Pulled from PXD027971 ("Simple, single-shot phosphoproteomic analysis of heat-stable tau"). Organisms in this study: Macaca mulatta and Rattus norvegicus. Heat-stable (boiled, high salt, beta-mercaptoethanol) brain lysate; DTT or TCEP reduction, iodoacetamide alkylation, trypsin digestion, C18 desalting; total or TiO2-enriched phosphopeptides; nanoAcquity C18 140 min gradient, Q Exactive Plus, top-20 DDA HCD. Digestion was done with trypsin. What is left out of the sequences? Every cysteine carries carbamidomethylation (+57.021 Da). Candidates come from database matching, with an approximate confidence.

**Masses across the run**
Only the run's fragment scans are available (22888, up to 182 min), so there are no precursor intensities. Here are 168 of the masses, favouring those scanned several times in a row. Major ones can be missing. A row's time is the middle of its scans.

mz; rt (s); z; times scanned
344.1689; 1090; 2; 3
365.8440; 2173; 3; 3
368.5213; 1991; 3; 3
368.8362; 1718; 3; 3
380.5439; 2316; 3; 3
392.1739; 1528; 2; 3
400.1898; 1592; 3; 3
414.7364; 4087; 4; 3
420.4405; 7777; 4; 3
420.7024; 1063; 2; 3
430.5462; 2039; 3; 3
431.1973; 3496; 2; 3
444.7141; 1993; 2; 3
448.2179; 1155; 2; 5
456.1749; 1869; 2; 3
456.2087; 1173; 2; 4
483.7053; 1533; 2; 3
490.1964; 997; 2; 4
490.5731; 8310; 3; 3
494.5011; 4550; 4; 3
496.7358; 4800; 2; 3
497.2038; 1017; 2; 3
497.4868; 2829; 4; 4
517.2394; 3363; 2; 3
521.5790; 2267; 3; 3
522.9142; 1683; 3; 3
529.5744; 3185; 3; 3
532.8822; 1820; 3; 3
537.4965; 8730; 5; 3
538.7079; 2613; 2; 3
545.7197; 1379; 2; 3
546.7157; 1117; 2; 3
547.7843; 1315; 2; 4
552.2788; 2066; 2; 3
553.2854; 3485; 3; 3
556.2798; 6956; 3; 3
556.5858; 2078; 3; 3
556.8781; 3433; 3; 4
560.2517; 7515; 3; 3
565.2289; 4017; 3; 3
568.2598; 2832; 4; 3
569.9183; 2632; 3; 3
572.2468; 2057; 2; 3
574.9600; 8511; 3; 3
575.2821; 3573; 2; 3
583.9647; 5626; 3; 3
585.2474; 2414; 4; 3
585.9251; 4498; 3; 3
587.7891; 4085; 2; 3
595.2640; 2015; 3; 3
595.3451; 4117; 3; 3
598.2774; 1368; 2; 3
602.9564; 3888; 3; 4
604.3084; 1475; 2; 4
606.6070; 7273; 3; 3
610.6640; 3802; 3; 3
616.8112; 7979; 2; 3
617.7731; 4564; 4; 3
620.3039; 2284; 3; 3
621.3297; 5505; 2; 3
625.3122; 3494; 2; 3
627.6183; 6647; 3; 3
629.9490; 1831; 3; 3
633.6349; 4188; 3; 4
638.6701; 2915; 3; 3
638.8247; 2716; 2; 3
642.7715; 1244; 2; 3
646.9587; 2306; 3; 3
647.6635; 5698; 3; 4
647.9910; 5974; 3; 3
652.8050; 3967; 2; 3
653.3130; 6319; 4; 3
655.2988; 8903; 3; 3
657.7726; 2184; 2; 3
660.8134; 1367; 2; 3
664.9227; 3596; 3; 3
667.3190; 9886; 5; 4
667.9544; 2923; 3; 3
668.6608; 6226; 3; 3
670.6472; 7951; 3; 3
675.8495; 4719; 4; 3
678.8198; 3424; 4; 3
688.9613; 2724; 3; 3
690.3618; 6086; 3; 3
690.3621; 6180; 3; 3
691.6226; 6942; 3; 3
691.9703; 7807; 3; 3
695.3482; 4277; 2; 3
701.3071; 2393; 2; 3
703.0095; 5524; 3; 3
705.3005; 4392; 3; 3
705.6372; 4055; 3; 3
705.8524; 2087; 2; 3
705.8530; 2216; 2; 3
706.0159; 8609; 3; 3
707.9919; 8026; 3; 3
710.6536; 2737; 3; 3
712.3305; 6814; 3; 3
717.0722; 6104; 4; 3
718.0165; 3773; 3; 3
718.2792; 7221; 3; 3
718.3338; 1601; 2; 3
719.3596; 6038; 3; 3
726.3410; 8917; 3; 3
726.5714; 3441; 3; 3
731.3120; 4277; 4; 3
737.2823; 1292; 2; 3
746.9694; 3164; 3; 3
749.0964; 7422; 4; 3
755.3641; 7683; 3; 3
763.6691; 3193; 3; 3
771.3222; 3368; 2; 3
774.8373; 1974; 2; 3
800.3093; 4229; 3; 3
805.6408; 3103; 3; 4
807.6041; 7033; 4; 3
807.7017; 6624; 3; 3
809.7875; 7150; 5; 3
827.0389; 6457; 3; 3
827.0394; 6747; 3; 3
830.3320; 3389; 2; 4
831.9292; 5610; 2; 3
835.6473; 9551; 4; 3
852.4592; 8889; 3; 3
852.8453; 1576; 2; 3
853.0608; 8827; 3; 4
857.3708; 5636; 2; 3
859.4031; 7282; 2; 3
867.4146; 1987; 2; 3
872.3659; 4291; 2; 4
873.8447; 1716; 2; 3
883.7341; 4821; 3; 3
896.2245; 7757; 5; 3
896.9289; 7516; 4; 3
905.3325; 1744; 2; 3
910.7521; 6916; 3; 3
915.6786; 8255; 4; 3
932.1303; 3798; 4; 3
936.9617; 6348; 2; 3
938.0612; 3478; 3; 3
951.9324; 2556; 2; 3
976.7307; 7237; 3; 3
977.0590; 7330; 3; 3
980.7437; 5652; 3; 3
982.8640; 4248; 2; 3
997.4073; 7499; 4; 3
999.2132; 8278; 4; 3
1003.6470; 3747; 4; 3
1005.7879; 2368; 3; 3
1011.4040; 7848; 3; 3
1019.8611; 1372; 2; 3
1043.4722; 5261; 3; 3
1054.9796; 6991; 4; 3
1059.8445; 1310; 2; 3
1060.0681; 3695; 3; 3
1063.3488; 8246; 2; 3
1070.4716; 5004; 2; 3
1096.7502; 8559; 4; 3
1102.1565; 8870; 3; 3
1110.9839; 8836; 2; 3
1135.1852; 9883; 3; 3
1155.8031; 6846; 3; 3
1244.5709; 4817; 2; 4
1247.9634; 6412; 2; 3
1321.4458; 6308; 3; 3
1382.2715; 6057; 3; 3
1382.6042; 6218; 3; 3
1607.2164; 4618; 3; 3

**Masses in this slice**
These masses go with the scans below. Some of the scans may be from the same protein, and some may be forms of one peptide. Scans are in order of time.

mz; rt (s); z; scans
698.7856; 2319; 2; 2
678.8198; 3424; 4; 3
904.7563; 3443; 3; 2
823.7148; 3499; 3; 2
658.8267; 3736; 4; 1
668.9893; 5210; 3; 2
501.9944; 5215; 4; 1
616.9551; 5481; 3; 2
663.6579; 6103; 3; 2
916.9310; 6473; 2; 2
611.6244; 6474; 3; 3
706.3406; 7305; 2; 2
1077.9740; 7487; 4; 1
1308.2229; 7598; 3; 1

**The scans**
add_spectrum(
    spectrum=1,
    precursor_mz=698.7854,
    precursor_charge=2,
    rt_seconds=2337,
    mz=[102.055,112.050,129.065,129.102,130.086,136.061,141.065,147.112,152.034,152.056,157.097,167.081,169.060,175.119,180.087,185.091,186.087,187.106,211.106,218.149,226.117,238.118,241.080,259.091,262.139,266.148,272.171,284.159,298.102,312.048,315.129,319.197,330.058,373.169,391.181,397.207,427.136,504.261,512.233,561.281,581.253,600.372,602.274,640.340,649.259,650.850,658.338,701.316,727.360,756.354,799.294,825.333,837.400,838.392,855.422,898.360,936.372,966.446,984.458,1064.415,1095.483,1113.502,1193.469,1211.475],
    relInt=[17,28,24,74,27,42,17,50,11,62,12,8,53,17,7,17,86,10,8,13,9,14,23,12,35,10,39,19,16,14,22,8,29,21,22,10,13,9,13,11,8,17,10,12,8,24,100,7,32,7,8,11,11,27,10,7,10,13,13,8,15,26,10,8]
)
Best hit: GQEEQS[+79.9663]PGLEDK
Confidence in the match: almost certain
Not ruled out: none found
From: Reticulon-1 (Rtn1, Q64548, Rattus norvegicus)
Ions assigned: 147.112 = y1 | 262.139 = y2 | 391.181 = y3 | 504.261 = y4 | 561.281 = y5 | 658.338 = y6 | 825.333 = y7 | 1211.475 = y10 | 186.087 = b2 | 315.129 = b3 | 129.102 = y1-H2O | 130.086 = y1-NH3 | 373.169 = y3-H2O | 727.360 = y7-H3PO4 | 855.422 = y8-H3PO4 | 936.372 = y8-NH3 | 984.458 = y9-H3PO4 | 1113.502 = y10-H3PO4 | 1193.469 = y10-H2O | 169.060 = b2-NH3 | 298.102 = b3-NH3 | 241.080 = int(EE-H2O) | 259.091 = int(EE) | 397.207 = int(PGLE) | 512.233 = int(PGLED) | 102.055 = E immonium

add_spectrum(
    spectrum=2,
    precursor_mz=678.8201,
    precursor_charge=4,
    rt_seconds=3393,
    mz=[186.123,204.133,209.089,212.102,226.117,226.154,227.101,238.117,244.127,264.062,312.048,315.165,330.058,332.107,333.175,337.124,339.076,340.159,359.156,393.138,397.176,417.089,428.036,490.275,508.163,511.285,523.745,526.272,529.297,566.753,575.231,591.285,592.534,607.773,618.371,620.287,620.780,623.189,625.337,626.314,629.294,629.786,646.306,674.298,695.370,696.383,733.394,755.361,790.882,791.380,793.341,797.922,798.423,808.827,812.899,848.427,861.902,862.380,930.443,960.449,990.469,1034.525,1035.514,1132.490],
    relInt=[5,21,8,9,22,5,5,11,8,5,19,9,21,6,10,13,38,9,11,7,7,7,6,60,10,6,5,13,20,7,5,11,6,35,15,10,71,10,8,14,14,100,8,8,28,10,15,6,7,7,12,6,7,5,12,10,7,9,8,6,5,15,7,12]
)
Best hit: DKDSEVSTKPEGVHAPNQPS[+79.9663]PVEGK
Confidence in the match: almost certain
Not ruled out: none found
From: Reticulon-1 (Rtn1, Q64548, Rattus norvegicus)
Ions assigned: 204.133 = y2 | 333.175 = y3 | 529.297 = y5 | 793.341 = y7 | 397.176 = y7(2+) | 1132.490 = y10 | 566.753 = y10(2+) | 861.902 = y16(2+) | 244.127 = b2 | 359.156 = b3 | 575.231 = b5 | 674.298 = b6 | 862.380 = b8 | 990.469 = b9 | 755.361 = b14(2+) | 790.882 = b15(2+) | 960.449 = b18(2+) | 186.123 = y2-H2O | 315.165 = y3-H2O | 511.285 = y5-H2O | 695.370 = y7-H3PO4 | 1034.525 = y10-H3PO4 | 812.899 = y16-H3PO4(2+) | 226.117 = b2-H2O | 227.101 = b2-NH3 | 646.306 = a6 | 332.107 = int(DSE) | 340.159 = int(PNQ) | 591.285 = int(PEGVHA) | 791.380 = b15(2+) iso1

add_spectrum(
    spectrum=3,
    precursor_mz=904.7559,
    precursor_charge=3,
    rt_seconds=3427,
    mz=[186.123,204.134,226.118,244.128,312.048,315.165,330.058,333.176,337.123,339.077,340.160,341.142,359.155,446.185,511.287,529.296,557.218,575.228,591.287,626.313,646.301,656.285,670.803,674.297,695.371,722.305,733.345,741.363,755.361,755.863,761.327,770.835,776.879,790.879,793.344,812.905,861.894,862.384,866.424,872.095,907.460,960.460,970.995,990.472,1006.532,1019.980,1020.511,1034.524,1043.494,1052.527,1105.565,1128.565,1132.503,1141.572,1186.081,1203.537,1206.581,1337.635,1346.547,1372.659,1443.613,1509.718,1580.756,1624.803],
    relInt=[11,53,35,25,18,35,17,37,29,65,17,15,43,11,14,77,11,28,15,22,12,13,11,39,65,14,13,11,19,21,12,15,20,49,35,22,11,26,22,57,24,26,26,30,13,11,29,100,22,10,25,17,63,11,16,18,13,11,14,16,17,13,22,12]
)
The same neutral mass as scan 2, in a different charge state. Shared peaks include scan 2's b15(2+), b18(2+), y2, y3, y5, y7, y10 and y16(2+).
Best hit: DKDSEVSTKPEGVHAPNQPS[+79.9663]PVEGK
Confidence in the match: almost certain
Not ruled out: none found
From: Reticulon-1 (Rtn1, Q64548, Rattus norvegicus)
Ions assigned: 204.134 = y2 | 333.176 = y3 | 529.296 = y5 | 793.344 = y7 | 1132.503 = y10 | 1203.537 = y11 | 670.803 = y12(2+) | 861.894 = y16(2+) | 1019.980 = y19(2+) | 244.128 = b2 | 359.155 = b3 | 446.185 = b4 | 575.228 = b5 | 674.297 = b6 | 761.327 = b7 | 862.384 = b8 | 990.472 = b9 | 1372.659 = b13 | 1509.718 = b14 | 755.361 = b14(2+) | 1580.756 = b15 | 790.879 = b15(2+) | 960.460 = b18(2+) | 186.123 = y2-H2O | 315.165 = y3-H2O | 511.287 = y5-H2O | 695.371 = y7-H3PO4 | 1034.524 = y10-H3PO4 | 1105.565 = y11-H3PO4 | 1624.803 = y16-H3PO4 | 812.905 = y16-H3PO4(2+) | 970.995 = y19-H3PO4(2+) | 1128.565 = y22-H3PO4(2+) | 1186.081 = y23-H3PO4(2+) | 226.118 = b2-H2O | 341.142 = b3-H2O | 557.218 = b5-H2O | 656.285 = b6-H2O | 1043.494 = b20-H3PO4(2+) | 646.301 = a6 | 872.095 = p-H3PO4(3+) | 340.160 = int(PNQ) | 591.287 = int(PEGVHA) | 755.863 = b14(2+) iso1

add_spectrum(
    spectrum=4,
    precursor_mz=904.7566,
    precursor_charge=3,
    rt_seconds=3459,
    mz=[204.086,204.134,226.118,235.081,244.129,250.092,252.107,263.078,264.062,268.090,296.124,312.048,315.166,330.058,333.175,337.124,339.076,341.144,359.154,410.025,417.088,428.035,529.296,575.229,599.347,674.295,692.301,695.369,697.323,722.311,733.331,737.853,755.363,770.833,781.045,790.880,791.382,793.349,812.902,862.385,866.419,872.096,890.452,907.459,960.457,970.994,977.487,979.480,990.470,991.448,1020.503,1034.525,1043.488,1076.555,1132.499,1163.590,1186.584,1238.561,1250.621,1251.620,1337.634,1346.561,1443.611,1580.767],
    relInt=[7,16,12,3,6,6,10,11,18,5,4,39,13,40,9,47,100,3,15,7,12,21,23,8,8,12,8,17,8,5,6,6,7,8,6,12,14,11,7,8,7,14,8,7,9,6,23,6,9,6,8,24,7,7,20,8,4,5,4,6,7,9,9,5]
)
Same precursor as scan 3. Shared peaks include scan 3's b15, b15(2+), b18(2+), y2, y3, y5, y7 and y10.
Best hit: DKDSEVSTKPEGVHAPNQPS[+79.9663]PVEGK
Confidence in the match: almost certain
Not ruled out: none found
From: Reticulon-1 (Rtn1, Q64548, Rattus norvegicus)
Ions assigned: 204.134 = y2 | 333.175 = y3 | 529.296 = y5 | 793.349 = y7 | 1132.499 = y10 | 244.129 = b2 | 359.154 = b3 | 575.229 = b5 | 674.295 = b6 | 862.385 = b8 | 990.470 = b9 | 755.363 = b14(2+) | 1580.767 = b15 | 790.880 = b15(2+) | 960.457 = b18(2+) | 315.166 = y3-H2O | 695.369 = y7-H3PO4 | 1034.525 = y10-H3PO4 | 812.902 = y16-H3PO4(2+) | 970.994 = y19-H3PO4(2+) | 226.118 = b2-H2O | 341.144 = b3-H2O | 1043.488 = b20-H3PO4(2+) | 872.096 = p-H3PO4(3+) | 791.382 = b15(2+) iso1

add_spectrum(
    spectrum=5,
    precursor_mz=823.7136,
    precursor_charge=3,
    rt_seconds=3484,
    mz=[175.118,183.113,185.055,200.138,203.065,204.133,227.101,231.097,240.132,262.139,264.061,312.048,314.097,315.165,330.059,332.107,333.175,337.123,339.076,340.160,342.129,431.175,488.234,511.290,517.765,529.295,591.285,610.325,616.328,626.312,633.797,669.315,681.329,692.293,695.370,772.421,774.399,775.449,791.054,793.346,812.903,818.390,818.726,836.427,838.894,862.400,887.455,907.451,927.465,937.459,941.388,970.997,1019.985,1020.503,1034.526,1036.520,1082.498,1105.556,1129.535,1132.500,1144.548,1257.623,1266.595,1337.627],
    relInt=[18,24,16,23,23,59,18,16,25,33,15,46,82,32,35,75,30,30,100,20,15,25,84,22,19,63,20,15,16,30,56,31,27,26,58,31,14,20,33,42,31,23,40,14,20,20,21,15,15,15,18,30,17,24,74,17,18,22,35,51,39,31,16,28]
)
Compared with scan 3, the neutral mass is about 243.13 Da lighter. Shared peaks include that scan's y2, y3, y5, y7, y10 and y19(2+). Moved by the same mass: scan 3's b4 to 203.065 (b2 here), b5 to 332.107 (b3 here), b6 to 431.175 (b4 here), b13 to 1129.535 (b11 here), b14 to 1266.595 (b12 here).
Best hit: DSEVSTKPEGVHAPNQPS[+79.9663]PVEGK
Confidence in the match: almost certain
Not ruled out: none found
From: Reticulon-1 (Rtn1, Q64548, Rattus norvegicus)
Ions assigned: 204.133 = y2 | 333.175 = y3 | 529.295 = y5 | 793.346 = y7 | 1132.500 = y10 | 1019.985 = y19(2+) | 203.065 = b2 | 332.107 = b3 | 431.175 = b4 | 1129.535 = b11 | 1266.595 = b12 | 633.797 = b12(2+) | 1337.627 = b13 | 669.315 = b13(2+) | 838.894 = b16(2+) | 315.165 = y3-H2O | 511.290 = y5-H2O | 695.370 = y7-H3PO4 | 1034.526 = y10-H3PO4 | 517.765 = y10-H3PO4(2+) | 1105.556 = y11-H3PO4 | 812.903 = y16-H3PO4(2+) | 970.997 = y19-H3PO4(2+) | 185.055 = b2-H2O | 314.097 = b3-H2O | 791.054 = p-H3PO4(3+) | 227.101 = int(PE) | 340.160 = int(PNQ) | 591.285 = int(PEGVHA)
Likely co-fragmented peptide: QVEKNDEDQKIEQDGVKPEDK (3+), giving 262.139 = y2 | 488.234 = y4 | 616.328 = y5 | 772.421 = y7 | 1144.548 = y10 | 1257.623 = y11

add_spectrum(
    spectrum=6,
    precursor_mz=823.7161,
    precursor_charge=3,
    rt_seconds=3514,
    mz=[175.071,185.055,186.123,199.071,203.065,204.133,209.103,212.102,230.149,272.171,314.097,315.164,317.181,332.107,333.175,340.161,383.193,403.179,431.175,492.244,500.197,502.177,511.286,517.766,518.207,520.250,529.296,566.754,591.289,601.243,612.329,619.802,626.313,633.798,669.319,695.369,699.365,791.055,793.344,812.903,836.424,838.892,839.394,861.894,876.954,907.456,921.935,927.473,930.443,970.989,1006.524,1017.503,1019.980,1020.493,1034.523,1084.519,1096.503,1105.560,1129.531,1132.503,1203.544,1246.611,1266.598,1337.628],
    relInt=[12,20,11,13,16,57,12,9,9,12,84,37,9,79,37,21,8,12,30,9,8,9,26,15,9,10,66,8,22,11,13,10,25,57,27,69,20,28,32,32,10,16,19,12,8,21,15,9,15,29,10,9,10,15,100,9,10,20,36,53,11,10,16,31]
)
Same precursor as scan 5. Recurring here: scan 5's b13(2+), b16(2+), y2, y3, y5, y7, y10 and y19(2+).
Best hit: DSEVSTKPEGVHAPNQPS[+79.9663]PVEGK
Confidence in the match: almost certain
Not ruled out: none found
From: Reticulon-1 (Rtn1, Q64548, Rattus norvegicus)
Ions assigned: 204.133 = y2 | 333.175 = y3 | 529.296 = y5 | 793.344 = y7 | 1132.503 = y10 | 566.754 = y10(2+) | 1203.544 = y11 | 861.894 = y16(2+) | 1019.980 = y19(2+) | 203.065 = b2 | 332.107 = b3 | 431.175 = b4 | 518.207 = b5 | 1129.531 = b11 | 1266.598 = b12 | 633.798 = b12(2+) | 1337.628 = b13 | 669.319 = b13(2+) | 838.892 = b16(2+) | 186.123 = y2-H2O | 315.164 = y3-H2O | 511.286 = y5-H2O | 695.369 = y7-H3PO4 | 1034.523 = y10-H3PO4 | 517.766 = y10-H3PO4(2+) | 1105.560 = y11-H3PO4 | 812.903 = y16-H3PO4(2+) | 876.954 = y17-H3PO4(2+) | 927.473 = y18-H3PO4(2+) | 970.989 = y19-H3PO4(2+) | 185.055 = b2-H2O | 314.097 = b3-H2O | 500.197 = b5-H2O | 601.243 = b6-H2O | 921.935 = b18-H3PO4(2+) | 1084.519 = b21-H3PO4(2+) | 175.071 = a2 | 403.179 = a4 | 791.055 = p-H3PO4(3+) | 209.103 = int(HA) | 212.102 = int(PN) | 230.149 = int(TK) | 317.181 = int(STK) | 340.161 = int(PNQ) | 383.193 = int(PEGV) | 520.250 = int(PEGVH) | 591.289 = int(PEGVHA) | 839.394 = b16(2+) iso1

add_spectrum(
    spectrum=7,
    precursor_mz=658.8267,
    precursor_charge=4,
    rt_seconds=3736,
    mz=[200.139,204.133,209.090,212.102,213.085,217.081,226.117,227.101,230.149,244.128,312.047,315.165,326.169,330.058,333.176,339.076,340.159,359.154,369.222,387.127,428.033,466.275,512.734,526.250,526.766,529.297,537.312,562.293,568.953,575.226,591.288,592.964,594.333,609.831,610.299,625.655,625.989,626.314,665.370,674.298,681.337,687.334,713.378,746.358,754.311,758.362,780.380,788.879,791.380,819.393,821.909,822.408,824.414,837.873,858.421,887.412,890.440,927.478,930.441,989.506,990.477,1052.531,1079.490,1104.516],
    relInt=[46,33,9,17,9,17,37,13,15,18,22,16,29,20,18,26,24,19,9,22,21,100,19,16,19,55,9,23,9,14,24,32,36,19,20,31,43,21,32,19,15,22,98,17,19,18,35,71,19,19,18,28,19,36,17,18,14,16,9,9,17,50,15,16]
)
Compared with scan 3, the neutral mass is about 79.97 Da lighter. Shared peaks include that scan's b2, b3, b5, b6, b9, y2, y3 and y5. Moved by the same mass, divided by the ion's charge: scan 3's y7 to 713.378, y10 to 1052.531, y16(2+) to 821.909.
Best hit: DKDSEVSTKPEGVHAPNQPSPVEGK
Confidence in the match: highly likely
Not ruled out: none found
From: Reticulon-1 (Rtn1, Q64548, Rattus norvegicus)
Ions assigned: 204.133 = y2 | 333.176 = y3 | 529.297 = y5 | 713.378 = y7 | 1052.531 = y10 | 526.766 = y10(2+) | 562.293 = y11(2+) | 821.909 = y16(2+) | 244.128 = b2 | 359.154 = b3 | 575.226 = b5 | 674.298 = b6 | 990.477 = b9 | 315.165 = y3-H2O | 824.414 = y8-NH3 | 927.478 = y18-H2O(2+) | 226.117 = b2-H2O | 227.101 = b2-NH3 | 746.358 = b14-H2O(2+) | 887.412 = b17-H2O(2+) | 326.169 = int(PVE) | 340.159 = int(PNQ) | 591.288 = int(PEGVHA) | 822.408 = y16(2+) iso1

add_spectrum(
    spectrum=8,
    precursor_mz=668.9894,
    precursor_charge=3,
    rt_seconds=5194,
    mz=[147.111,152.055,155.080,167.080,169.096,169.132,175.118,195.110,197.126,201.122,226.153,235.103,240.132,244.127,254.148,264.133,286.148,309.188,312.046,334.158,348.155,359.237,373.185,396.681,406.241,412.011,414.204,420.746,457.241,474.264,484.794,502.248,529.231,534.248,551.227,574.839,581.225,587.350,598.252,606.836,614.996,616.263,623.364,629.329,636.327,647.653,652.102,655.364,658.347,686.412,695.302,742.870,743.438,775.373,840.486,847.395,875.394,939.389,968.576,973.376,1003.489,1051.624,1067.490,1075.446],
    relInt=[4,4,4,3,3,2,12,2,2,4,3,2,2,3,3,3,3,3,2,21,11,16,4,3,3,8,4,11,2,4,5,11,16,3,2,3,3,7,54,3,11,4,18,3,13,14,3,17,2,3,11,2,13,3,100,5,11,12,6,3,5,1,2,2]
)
Best hit: REQDS[+79.9663]PPM[+15.9949]KPGVLDAIR
Confidence in the match: almost certain
Not ruled out: none found
From: Reticulon-1 (Rtn1, Q64548, Rattus norvegicus)
Ions assigned: 175.118 = y1 | 359.237 = y3 | 474.264 = y4 | 587.350 = y5 | 686.412 = y6 | 743.438 = y7 | 840.486 = y8 | 420.746 = y8(2+) | 968.576 = y9 | 484.794 = y9(2+) | 606.836 = y11(2+) | 655.364 = y12(2+) | 286.148 = b2 | 414.204 = b3 | 529.231 = b4 | 457.241 = y4-NH3 | 574.839 = y11-CH4SO(2+) | 623.364 = y12-CH4SO(2+) | 598.252 = b5-H3PO4 | 695.302 = b6-H3PO4 | 348.155 = b6-H3PO4(2+) | 396.681 = b7-H3PO4(2+) | 939.389 = b8-H3PO4 | 1067.490 = b9-H3PO4 | 534.248 = b9-H3PO4(2+) | 636.327 = p-H3PO4(3+) | 647.653 = p-CH4SO(3+) | 155.080 = int(PG) | 195.110 = int(PP) | 226.153 = int(KP) | 254.148 = int(PGV) | 373.185 = int(PM[+15.9949]K)

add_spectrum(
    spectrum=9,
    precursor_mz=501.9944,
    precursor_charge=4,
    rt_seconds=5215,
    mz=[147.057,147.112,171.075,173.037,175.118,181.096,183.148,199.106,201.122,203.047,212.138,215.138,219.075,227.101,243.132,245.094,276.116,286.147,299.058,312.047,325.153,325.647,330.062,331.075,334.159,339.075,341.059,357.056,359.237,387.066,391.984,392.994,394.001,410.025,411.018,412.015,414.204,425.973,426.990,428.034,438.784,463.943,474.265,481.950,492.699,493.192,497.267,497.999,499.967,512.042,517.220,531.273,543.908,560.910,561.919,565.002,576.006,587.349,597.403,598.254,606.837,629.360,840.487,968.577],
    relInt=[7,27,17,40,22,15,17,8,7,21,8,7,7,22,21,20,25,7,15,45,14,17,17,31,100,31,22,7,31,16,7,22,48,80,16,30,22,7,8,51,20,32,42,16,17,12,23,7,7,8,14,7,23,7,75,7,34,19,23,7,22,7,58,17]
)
The same neutral mass as scan 8, in a different charge state and at about the same time. Recurring here: that scan's b3, y1, y3, y4, y5, y8, y9 and y11(2+).
Best hit: REQDS[+79.9663]PPM[+15.9949]KPGVLDAIR
Confidence in the match: almost certain
Not ruled out: none found
From: Reticulon-1 (Rtn1, Q64548, Rattus norvegicus)
Ions assigned: 175.118 = y1 | 359.237 = y3 | 474.265 = y4 | 587.349 = y5 | 840.487 = y8 | 968.577 = y9 | 606.837 = y11(2+) | 286.147 = b2 | 414.204 = b3 | 598.254 = b5-H3PO4

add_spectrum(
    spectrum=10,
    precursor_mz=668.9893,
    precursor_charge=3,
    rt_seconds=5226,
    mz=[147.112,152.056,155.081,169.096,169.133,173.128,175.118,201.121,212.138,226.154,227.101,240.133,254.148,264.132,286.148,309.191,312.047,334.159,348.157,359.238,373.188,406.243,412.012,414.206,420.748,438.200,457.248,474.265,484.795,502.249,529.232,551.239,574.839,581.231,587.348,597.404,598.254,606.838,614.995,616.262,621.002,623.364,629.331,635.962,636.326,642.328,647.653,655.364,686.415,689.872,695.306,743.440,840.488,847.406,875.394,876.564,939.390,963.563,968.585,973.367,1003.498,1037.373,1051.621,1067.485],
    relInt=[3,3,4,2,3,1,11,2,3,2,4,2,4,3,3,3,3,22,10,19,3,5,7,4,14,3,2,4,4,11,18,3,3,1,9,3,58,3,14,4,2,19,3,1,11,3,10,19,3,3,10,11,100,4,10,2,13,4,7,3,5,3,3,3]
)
Same precursor as scan 8. Recurring here: that scan's y6, y7, y8, y8(2+), y9, y9(2+), y11(2+) and y12(2+).
Best hit: REQDS[+79.9663]PPM[+15.9949]KPGVLDAIR
Confidence in the match: almost certain
Not ruled out: none found
From: Reticulon-1 (Rtn1, Q64548, Rattus norvegicus)
Ions assigned: 175.118 = y1 | 359.238 = y3 | 474.265 = y4 | 587.348 = y5 | 686.415 = y6 | 743.440 = y7 | 840.488 = y8 | 420.748 = y8(2+) | 968.585 = y9 | 484.795 = y9(2+) | 606.838 = y11(2+) | 655.364 = y12(2+) | 286.148 = b2 | 414.206 = b3 | 529.232 = b4 | 1037.373 = b8 | 1051.621 = y10-CH4SO | 574.839 = y11-CH4SO(2+) | 623.364 = y12-CH4SO(2+) | 689.872 = y13-H3PO4(2+) | 598.254 = b5-H3PO4 | 695.306 = b6-H3PO4 | 348.157 = b6-H3PO4(2+) | 939.390 = b8-H3PO4 | 973.367 = b8-CH4SO | 1067.485 = b9-H3PO4 | 636.326 = p-H3PO4(3+) | 647.653 = p-CH4SO(3+) | 155.081 = int(PG) | 226.154 = int(KP) | 254.148 = int(PGV) | 373.188 = int(PM[+15.9949]K)

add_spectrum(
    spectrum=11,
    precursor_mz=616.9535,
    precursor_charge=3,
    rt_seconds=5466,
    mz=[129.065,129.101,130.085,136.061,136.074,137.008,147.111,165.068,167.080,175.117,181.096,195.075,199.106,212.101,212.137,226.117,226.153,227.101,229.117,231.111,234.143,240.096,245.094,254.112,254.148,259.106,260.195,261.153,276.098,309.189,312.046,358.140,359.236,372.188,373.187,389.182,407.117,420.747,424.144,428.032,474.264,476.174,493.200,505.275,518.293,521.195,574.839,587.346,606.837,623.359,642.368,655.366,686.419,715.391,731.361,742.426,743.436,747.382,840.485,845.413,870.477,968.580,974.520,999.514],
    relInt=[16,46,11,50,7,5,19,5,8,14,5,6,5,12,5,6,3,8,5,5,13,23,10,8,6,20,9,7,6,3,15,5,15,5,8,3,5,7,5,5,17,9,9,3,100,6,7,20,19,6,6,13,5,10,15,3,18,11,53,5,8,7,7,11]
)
Against scan 10, this peptide measures about 156.11 Da lighter. The peaks in common include scan 10's y5, y6, y7, y8, y8(2+), y9, y11(2+) and y12(2+).
Best hit: EQDS[+79.9663]PPM[+15.9949]KPGVLDAIR
Confidence in the match: highly likely
Not ruled out: none found
From: Reticulon-1 (Rtn1, Q64548, Rattus norvegicus)
Ions assigned: 175.117 = y1 | 359.236 = y3 | 474.264 = y4 | 587.346 = y5 | 686.419 = y6 | 743.436 = y7 | 840.485 = y8 | 420.747 = y8(2+) | 968.580 = y9 | 606.837 = y11(2+) | 655.366 = y12(2+) | 574.839 = y11-CH4SO(2+) | 747.382 = y14-H3PO4(2+) | 240.096 = b2-H2O | 254.148 = int(PGV) | 373.187 = int(PM[+15.9949]K)

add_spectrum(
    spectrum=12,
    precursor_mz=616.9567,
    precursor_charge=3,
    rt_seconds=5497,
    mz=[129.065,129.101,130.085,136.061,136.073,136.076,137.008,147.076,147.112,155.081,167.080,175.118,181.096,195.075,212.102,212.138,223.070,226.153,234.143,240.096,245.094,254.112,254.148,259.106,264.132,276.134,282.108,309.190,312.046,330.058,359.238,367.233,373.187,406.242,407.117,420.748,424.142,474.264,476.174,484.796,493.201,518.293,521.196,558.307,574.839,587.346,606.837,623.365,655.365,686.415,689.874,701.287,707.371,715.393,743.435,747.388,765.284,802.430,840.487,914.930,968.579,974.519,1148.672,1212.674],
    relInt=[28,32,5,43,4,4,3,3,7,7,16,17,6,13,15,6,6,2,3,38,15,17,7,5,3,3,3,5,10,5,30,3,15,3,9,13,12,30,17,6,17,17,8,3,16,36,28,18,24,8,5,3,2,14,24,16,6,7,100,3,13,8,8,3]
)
Same precursor as scan 11. The peaks in common include scan 11's y5, y6, y7, y8, y8(2+), y9, y11(2+) and y12(2+).
Best hit: EQDS[+79.9663]PPM[+15.9949]KPGVLDAIR
Confidence in the match: almost certain
Not ruled out: none found
From: Reticulon-1 (Rtn1, Q64548, Rattus norvegicus)
Ions assigned: 175.118 = y1 | 359.238 = y3 | 474.264 = y4 | 587.346 = y5 | 686.415 = y6 | 743.435 = y7 | 840.487 = y8 | 420.748 = y8(2+) | 968.579 = y9 | 484.796 = y9(2+) | 558.307 = y10(2+) | 1212.674 = y11 | 606.837 = y11(2+) | 655.365 = y12(2+) | 1148.672 = y11-CH4SO | 574.839 = y11-CH4SO(2+) | 623.365 = y12-CH4SO(2+) | 689.874 = y13-H3PO4(2+) | 747.388 = y14-H3PO4(2+) | 240.096 = b2-H2O | 155.081 = int(PG) | 226.153 = int(KP) | 245.094 = int(PM[+15.9949]) | 254.148 = int(PGV) | 276.134 = int(M[+15.9949]K) | 367.233 = int(PGVL) | 373.187 = int(PM[+15.9949]K)

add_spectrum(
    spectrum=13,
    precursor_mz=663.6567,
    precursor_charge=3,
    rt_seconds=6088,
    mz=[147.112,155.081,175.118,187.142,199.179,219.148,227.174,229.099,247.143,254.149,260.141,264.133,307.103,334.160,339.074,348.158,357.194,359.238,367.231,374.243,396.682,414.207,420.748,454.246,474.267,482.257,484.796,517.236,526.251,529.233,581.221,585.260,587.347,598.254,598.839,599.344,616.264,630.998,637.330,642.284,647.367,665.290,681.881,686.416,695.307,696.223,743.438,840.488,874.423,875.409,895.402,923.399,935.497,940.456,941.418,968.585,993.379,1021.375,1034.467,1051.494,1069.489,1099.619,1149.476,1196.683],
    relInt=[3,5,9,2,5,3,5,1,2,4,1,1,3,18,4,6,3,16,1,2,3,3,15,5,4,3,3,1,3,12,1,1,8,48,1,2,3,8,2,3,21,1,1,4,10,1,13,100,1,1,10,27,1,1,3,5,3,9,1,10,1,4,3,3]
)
Against scan 10, the neutral mass is about 16.00 Da lighter. Recurring here: that scan's y4, y5, y6, y7, y8, y8(2+), y9 and y9(2+). Moved by the same mass, divided by the ion's charge: scan 10's b8 to 1021.375, y11(2+) to 598.839, y12(2+) to 647.367.
Best hit: REQDS[+79.9663]PPMKPGVLDAIR
Confidence in the match: almost certain
Not ruled out: none found
From: Reticulon-1 (Rtn1, Q64548, Rattus norvegicus)
Ions assigned: 175.118 = y1 | 359.238 = y3 | 474.267 = y4 | 587.347 = y5 | 686.416 = y6 | 743.438 = y7 | 840.488 = y8 | 420.748 = y8(2+) | 968.585 = y9 | 484.796 = y9(2+) | 1099.619 = y10 | 1196.683 = y11 | 598.839 = y11(2+) | 647.367 = y12(2+) | 414.207 = b3 | 529.233 = b4 | 1021.375 = b8 | 1149.476 = b9 | 681.881 = y13-H3PO4(2+) | 598.254 = b5-H3PO4 | 695.307 = b6-H3PO4 | 348.158 = b6-H3PO4(2+) | 396.682 = b7-H3PO4(2+) | 923.399 = b8-H3PO4 | 1051.494 = b9-H3PO4 | 526.251 = b9-H3PO4(2+) | 993.379 = a8 | 630.998 = p-H3PO4(3+) | 155.081 = int(PG) | 229.099 = int(PM) | 254.149 = int(PGV) | 260.141 = int(MK) | 357.194 = int(PMK) | 367.231 = int(PGVL) | 454.246 = int(PPMK) | 482.257 = int(PGVLD) | 599.344 = y11(2+) iso1

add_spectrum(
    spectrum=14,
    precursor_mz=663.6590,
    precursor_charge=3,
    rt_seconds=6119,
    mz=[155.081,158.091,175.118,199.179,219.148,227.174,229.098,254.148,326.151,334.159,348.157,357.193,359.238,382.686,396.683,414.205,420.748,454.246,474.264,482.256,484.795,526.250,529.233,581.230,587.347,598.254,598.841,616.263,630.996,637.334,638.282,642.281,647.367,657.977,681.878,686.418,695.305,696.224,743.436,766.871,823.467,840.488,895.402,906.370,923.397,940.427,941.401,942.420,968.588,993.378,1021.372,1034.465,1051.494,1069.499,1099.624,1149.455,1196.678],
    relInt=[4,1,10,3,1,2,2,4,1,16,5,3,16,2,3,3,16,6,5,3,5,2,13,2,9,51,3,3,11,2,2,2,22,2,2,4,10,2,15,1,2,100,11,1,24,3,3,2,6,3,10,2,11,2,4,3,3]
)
Same precursor as scan 13. The peaks in common include that scan's y8, y8(2+), y9, y9(2+), y10, y11, y11(2+) and y12(2+).
Best hit: REQDS[+79.9663]PPMKPGVLDAIR
Confidence in the match: almost certain
Not ruled out: none found
From: Reticulon-1 (Rtn1, Q64548, Rattus norvegicus)
Ions assigned: 175.118 = y1 | 359.238 = y3 | 474.264 = y4 | 587.347 = y5 | 686.418 = y6 | 743.436 = y7 | 840.488 = y8 | 420.748 = y8(2+) | 968.588 = y9 | 484.795 = y9(2+) | 1099.624 = y10 | 1196.678 = y11 | 598.841 = y11(2+) | 647.367 = y12(2+) | 414.205 = b3 | 529.233 = b4 | 696.224 = b5 | 1021.372 = b8 | 158.091 = y1-NH3 | 823.467 = y8-NH3 | 681.878 = y13-H3PO4(2+) | 598.254 = b5-H3PO4 | 695.305 = b6-H3PO4 | 348.157 = b6-H3PO4(2+) | 396.683 = b7-H3PO4(2+) | 923.397 = b8-H3PO4 | 1051.494 = b9-H3PO4 | 526.250 = b9-H3PO4(2+) | 766.871 = b14-H3PO4(2+) | 993.378 = a8 | 630.996 = p-H3PO4(3+) | 657.977 = p-NH3(3+) | 155.081 = int(PG) | 229.098 = int(PM) | 254.148 = int(PGV) | 326.151 = int(PPM) | 357.193 = int(PMK) | 454.246 = int(PPMK) | 482.256 = int(PGVLD)

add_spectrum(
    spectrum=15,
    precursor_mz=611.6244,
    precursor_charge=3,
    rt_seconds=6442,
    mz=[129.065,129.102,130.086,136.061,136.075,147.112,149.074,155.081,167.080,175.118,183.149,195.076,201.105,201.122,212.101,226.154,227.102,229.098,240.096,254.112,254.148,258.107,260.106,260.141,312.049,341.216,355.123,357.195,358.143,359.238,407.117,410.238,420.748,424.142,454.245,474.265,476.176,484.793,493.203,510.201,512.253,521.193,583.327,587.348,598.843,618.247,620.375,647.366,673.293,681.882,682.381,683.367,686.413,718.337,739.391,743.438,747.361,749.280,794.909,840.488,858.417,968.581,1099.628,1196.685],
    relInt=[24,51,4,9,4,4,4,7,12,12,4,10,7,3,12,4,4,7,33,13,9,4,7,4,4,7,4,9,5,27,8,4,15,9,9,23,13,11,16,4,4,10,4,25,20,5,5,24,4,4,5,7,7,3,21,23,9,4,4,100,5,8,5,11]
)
Against scan 11, this peptide measures about 15.99 Da lighter. Recurring here: scan 11's y3, y4, y5, y6, y7, y8, y8(2+) and y9. Moved by the same mass, divided by the ion's charge: scan 11's y11(2+) to 598.843, y12(2+) to 647.366.
Best hit: EQDS[+79.9663]PPMKPGVLDAIR
Confidence in the match: almost certain
Not ruled out: none found
From: Reticulon-1 (Rtn1, Q64548, Rattus norvegicus)
Ions assigned: 175.118 = y1 | 359.238 = y3 | 474.265 = y4 | 587.348 = y5 | 686.413 = y6 | 743.438 = y7 | 840.488 = y8 | 420.748 = y8(2+) | 968.581 = y9 | 484.793 = y9(2+) | 1099.628 = y10 | 1196.685 = y11 | 598.843 = y11(2+) | 647.366 = y12(2+) | 258.107 = b2 | 681.882 = y13-H3PO4(2+) | 739.391 = y14-H3PO4(2+) | 240.096 = b2-H2O | 355.123 = b3-H2O | 155.081 = int(PG) | 201.105 = int(PM-CO) | 226.154 = int(KP) | 229.098 = int(PM) | 254.148 = int(PGV) | 260.141 = int(MK) | 357.195 = int(PMK) | 454.245 = int(PPMK) | 682.381 = y13-H3PO4(2+) iso1

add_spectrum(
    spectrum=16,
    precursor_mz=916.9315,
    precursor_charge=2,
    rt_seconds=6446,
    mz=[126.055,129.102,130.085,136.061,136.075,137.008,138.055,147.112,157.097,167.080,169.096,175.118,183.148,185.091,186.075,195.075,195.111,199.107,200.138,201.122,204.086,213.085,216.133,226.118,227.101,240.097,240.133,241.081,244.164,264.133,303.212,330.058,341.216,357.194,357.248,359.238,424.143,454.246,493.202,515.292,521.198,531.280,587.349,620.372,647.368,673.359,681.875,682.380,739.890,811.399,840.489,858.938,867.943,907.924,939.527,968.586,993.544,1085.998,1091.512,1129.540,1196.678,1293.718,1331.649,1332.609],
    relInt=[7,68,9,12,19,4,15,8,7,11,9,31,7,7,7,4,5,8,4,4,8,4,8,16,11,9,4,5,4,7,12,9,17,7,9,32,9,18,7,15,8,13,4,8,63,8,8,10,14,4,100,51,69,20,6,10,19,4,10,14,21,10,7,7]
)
The same neutral mass as scan 15, at another charge and at about the same time. The peaks in common include scan 15's y1, y3, y5, y8, y9, y11 and y12(2+).
Best hit: EQDS[+79.9663]PPMKPGVLDAIR
Confidence in the match: almost certain
Not ruled out: none found
From: Reticulon-1 (Rtn1, Q64548, Rattus norvegicus)
Ions assigned: 175.118 = y1 | 359.238 = y3 | 587.349 = y5 | 840.489 = y8 | 968.586 = y9 | 1196.678 = y11 | 1293.718 = y12 | 647.368 = y12(2+) | 681.875 = y13-H3PO4(2+) | 240.097 = b2-H2O | 241.081 = b2-NH3 | 867.943 = p-H3PO4(2+) | 907.924 = p-H2O(2+) | 129.102 = int(GV-CO) | 157.097 = int(GV) | 195.111 = int(PP) | 357.194 = int(PMK) | 454.246 = int(PPMK) | 682.380 = y13-H3PO4(2+) iso1

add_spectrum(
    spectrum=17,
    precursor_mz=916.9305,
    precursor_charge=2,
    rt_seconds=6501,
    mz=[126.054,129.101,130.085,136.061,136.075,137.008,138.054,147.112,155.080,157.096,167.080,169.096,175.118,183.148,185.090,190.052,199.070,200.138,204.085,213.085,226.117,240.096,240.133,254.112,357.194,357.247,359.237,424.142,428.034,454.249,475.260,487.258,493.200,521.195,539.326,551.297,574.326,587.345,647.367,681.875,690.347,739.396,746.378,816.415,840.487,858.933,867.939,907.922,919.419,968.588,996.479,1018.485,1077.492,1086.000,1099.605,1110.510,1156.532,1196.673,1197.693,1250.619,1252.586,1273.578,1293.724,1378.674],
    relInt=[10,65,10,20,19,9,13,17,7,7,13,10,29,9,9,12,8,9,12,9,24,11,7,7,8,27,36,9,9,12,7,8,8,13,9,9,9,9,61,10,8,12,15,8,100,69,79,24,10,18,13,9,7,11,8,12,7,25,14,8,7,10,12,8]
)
The same precursor as scan 16. The peaks in common include that scan's y1, y3, y5, y8, y9, y11, y12 and y12(2+).
Best hit: EQDS[+79.9663]PPMKPGVLDAIR
Confidence in the match: almost certain
Not ruled out: none found
From: Reticulon-1 (Rtn1, Q64548, Rattus norvegicus)
Ions assigned: 175.118 = y1 | 359.237 = y3 | 587.345 = y5 | 840.487 = y8 | 968.588 = y9 | 1196.673 = y11 | 1293.724 = y12 | 647.367 = y12(2+) | 681.875 = y13-H3PO4(2+) | 739.396 = y14-H3PO4(2+) | 240.096 = b2-H2O | 867.939 = p-H3PO4(2+) | 907.922 = p-H2O(2+) | 357.194 = int(PMK) | 551.297 = int(PPMKP)

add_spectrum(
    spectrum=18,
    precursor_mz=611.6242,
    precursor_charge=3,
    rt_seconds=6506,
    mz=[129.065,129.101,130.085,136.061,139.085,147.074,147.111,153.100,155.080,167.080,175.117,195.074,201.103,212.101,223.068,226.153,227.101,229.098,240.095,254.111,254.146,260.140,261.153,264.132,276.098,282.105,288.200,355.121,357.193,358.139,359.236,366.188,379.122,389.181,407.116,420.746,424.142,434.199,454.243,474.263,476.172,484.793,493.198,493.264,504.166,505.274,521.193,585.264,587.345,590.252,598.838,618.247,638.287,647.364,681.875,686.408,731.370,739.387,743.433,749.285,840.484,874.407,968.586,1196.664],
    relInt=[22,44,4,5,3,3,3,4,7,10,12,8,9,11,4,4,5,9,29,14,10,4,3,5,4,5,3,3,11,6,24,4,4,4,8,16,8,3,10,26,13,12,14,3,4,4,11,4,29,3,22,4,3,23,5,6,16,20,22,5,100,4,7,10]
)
The same precursor as scan 15. Recurring here: scan 15's y7, y8, y8(2+), y9, y9(2+), y11, y11(2+) and y12(2+).
Best hit: EQDS[+79.9663]PPMKPGVLDAIR
Confidence in the match: almost certain
Not ruled out: none found
From: Reticulon-1 (Rtn1, Q64548, Rattus norvegicus)
Ions assigned: 175.117 = y1 | 288.200 = y2 | 359.236 = y3 | 474.263 = y4 | 587.345 = y5 | 686.408 = y6 | 743.433 = y7 | 840.484 = y8 | 420.746 = y8(2+) | 968.586 = y9 | 484.793 = y9(2+) | 1196.664 = y11 | 598.838 = y11(2+) | 647.364 = y12(2+) | 681.875 = y13-H3PO4(2+) | 739.387 = y14-H3PO4(2+) | 240.095 = b2-H2O | 355.121 = b3-H2O | 155.080 = int(PG) | 201.103 = int(PM-CO) | 226.153 = int(KP) | 229.098 = int(PM) | 254.146 = int(PGV) | 260.140 = int(MK) | 357.193 = int(PMK) | 454.243 = int(PPMK)
Likely co-fragmented peptide: M[+15.9949]QLKPMEINPEMLNK (3+), giving 147.111 = y1 | 261.153 = y2 | 276.098 = b2 | 389.181 = b3 | 505.274 = y4 | 731.370 = y6 | 874.407 = b7

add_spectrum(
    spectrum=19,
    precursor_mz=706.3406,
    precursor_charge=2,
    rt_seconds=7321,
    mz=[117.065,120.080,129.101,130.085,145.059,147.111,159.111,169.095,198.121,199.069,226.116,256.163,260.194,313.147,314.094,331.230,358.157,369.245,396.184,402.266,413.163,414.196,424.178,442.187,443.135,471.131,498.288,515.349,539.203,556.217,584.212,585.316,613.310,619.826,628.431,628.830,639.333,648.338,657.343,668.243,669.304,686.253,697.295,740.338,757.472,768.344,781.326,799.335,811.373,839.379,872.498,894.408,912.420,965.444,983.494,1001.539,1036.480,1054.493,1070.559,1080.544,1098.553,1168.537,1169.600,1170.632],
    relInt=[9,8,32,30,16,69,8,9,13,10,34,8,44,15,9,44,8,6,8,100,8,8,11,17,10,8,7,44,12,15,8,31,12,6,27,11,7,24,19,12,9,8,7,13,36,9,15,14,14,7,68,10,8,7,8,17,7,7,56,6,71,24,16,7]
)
Best hit: GSVS[+79.9663]EDELIAAIK
Confidence in the match: almost certain
Not ruled out: none found
From: Reticulon-1 (Rtn1, Q64548, Rattus norvegicus)
Ions assigned: 147.111 = y1 | 260.194 = y2 | 331.230 = y3 | 402.266 = y4 | 515.349 = y5 | 628.431 = y6 | 757.472 = y7 | 872.498 = y8 | 1001.539 = y9 | 1168.537 = y10 | 145.059 = b2 | 129.101 = y1-H2O | 130.085 = y1-NH3 | 1070.559 = y10-H3PO4 | 585.316 = y11-H3PO4(2+) | 628.830 = y12-H3PO4(2+) | 669.304 = y12-NH3(2+) | 226.116 = b3-H2O | 313.147 = b4-H3PO4 | 442.187 = b5-H3PO4 | 686.253 = b7-H3PO4 | 799.335 = b8-H3PO4 | 912.420 = b9-H3PO4 | 1054.493 = b11-H3PO4 | 117.065 = a2 | 657.343 = p-H3PO4(2+) | 256.163 = int(IAA) | 358.157 = int(DEL) | 369.245 = int(LIAA)

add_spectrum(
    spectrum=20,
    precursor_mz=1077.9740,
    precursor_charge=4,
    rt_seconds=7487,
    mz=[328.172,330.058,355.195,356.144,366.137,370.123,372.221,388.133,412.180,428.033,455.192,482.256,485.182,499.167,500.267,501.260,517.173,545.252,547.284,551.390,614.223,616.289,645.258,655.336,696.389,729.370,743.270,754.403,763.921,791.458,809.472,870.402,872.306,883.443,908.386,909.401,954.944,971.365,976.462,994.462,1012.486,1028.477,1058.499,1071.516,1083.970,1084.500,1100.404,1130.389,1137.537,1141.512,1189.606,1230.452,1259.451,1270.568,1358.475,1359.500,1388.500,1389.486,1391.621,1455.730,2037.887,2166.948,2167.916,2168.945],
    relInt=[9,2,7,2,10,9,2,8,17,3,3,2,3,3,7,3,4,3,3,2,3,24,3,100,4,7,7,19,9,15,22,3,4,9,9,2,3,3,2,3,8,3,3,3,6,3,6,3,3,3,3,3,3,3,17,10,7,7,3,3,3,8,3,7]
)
Best hit: EEKLPVLPPMEEEEEEEEPEEEEEEEEEEVPGEQPK with an M+1 precursor
Confidence in the match: highly likely
Not ruled out: none found
From: Glucosidase 2 subunit beta (Prkcsh, F7EM53, Rattus norvegicus)
Ions assigned: 372.221 = y3 | 501.260 = y4 | 655.336 = y6 | 328.172 = y6(2+) | 754.403 = y7 | 883.443 = y8 | 1012.486 = y9 | 1270.568 = y11 | 500.267 = b4 | 696.389 = b6 | 809.472 = b7 | 954.944 = b16(2+) | 2037.887 = b17 | 2166.948 = b18 | 1083.970 = b18(2+) | 355.195 = y3-NH3 | 482.256 = b4-H2O | 791.458 = b7-H2O | 356.144 = int(EEP) | 370.123 = int(EEE-H2O) | 388.133 = int(EEE) | 412.180 = int(PGEQ) | 455.192 = int(PPME) | 485.182 = int(EEEP) | 517.173 = int(EEEE) | 614.223 = int(PEEEE) | 743.270 = int(PEEEEE)

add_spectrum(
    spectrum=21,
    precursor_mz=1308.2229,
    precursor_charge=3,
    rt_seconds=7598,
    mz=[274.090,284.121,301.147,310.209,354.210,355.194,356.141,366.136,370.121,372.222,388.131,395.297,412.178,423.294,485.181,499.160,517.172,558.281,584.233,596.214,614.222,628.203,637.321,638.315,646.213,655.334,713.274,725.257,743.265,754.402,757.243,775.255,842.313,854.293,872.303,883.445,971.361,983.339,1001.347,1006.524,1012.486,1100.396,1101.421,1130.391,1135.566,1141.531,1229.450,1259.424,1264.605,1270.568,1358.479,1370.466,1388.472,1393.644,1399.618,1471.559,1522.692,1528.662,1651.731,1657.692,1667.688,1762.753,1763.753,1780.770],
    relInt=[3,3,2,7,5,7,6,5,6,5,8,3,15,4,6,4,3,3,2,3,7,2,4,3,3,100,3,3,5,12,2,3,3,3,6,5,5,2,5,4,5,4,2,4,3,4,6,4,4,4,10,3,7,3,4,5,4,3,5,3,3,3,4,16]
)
Best hit: LPVLPPMEEEEEEEEPEEEEEEEEEEVPGEQPK with an M+1 precursor
Confidence in the match: almost certain
Not ruled out: none found
From: Glucosidase 2 subunit beta (Prkcsh, F7EM53, Rattus norvegicus)
Ions assigned: 372.222 = y3 | 558.281 = y5 | 655.334 = y6 | 754.402 = y7 | 883.445 = y8 | 1012.486 = y9 | 1141.531 = y10 | 1270.568 = y11 | 1399.618 = y12 | 1528.662 = y13 | 1657.692 = y14 | 310.209 = b3 | 423.294 = b4 | 1006.524 = b9 | 1135.566 = b10 | 1264.605 = b11 | 1393.644 = b12 | 1522.692 = b13 | 1651.731 = b14 | 1780.770 = b15 | 354.210 = y3-H2O | 355.194 = y3-NH3 | 637.321 = y6-H2O | 638.315 = y6-NH3 | 1762.753 = b15-H2O | 395.297 = a4 | 284.121 = int(PGE) | 356.141 = int(EEP) | 370.121 = int(EEE-H2O) | 388.131 = int(EEE) | 412.178 = int(PGEQ) | 485.181 = int(EEEP) | 517.172 = int(EEEE) | 584.233 = int(PPMEE) | 614.222 = int(PEEEE) | 713.274 = int(PPMEEE) | 743.265 = int(PEEEEE) | 1763.753 = b15-H2O iso1

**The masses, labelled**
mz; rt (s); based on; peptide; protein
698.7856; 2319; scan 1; GQEEQS[+79.9663]PGLEDK; Rtn1
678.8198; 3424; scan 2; DKDSEVSTKPEGVHAPNQPS[+79.9663]PVEGK; Rtn1
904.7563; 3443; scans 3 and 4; DKDSEVSTKPEGVHAPNQPS[+79.9663]PVEGK; Rtn1
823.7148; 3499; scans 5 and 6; DSEVSTKPEGVHAPNQPS[+79.9663]PVEGK; Rtn1
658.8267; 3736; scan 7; DKDSEVSTKPEGVHAPNQPSPVEGK; Rtn1
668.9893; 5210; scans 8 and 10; REQDS[+79.9663]PPM[+15.9949]KPGVLDAIR; Rtn1
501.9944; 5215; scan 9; REQDS[+79.9663]PPM[+15.9949]KPGVLDAIR; Rtn1
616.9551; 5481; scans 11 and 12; EQDS[+79.9663]PPM[+15.9949]KPGVLDAIR; Rtn1
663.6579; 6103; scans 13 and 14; REQDS[+79.9663]PPMKPGVLDAIR; Rtn1
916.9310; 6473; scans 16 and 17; EQDS[+79.9663]PPMKPGVLDAIR; Rtn1
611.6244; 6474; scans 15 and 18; EQDS[+79.9663]PPMKPGVLDAIR; Rtn1
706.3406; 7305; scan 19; GSVS[+79.9663]EDELIAAIK; Rtn1
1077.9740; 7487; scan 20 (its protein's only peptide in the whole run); EEKLPVLPPMEEEEEEEEPEEEEEEEEEEVPGEQPK with an M+1 precursor; Prkcsh (rests on one peptide)
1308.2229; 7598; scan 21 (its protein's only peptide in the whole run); LPVLPPMEEEEEEEEPEEEEEEEEEEVPGEQPK with an M+1 precursor; Prkcsh (rests on one peptide)

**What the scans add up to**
- Scans 1, 2, 3, 4, 5, 6, 7, 8, 9, 10, 11, 12, 13, 14, 15, 16, 17, 18 and 19: 6 peptides of Reticulon-1 (Rtn1, Q64548, Rattus norvegicus). These scans cover residues 205-216, 222-246, 347-359 and 481-497 of its 777 residues.
- Scans 20 and 21: 2 peptides of Glucosidase 2 subunit beta (Prkcsh, F7EM53, Rattus norvegicus). These scans cover residues 298-333 of its 525 residues.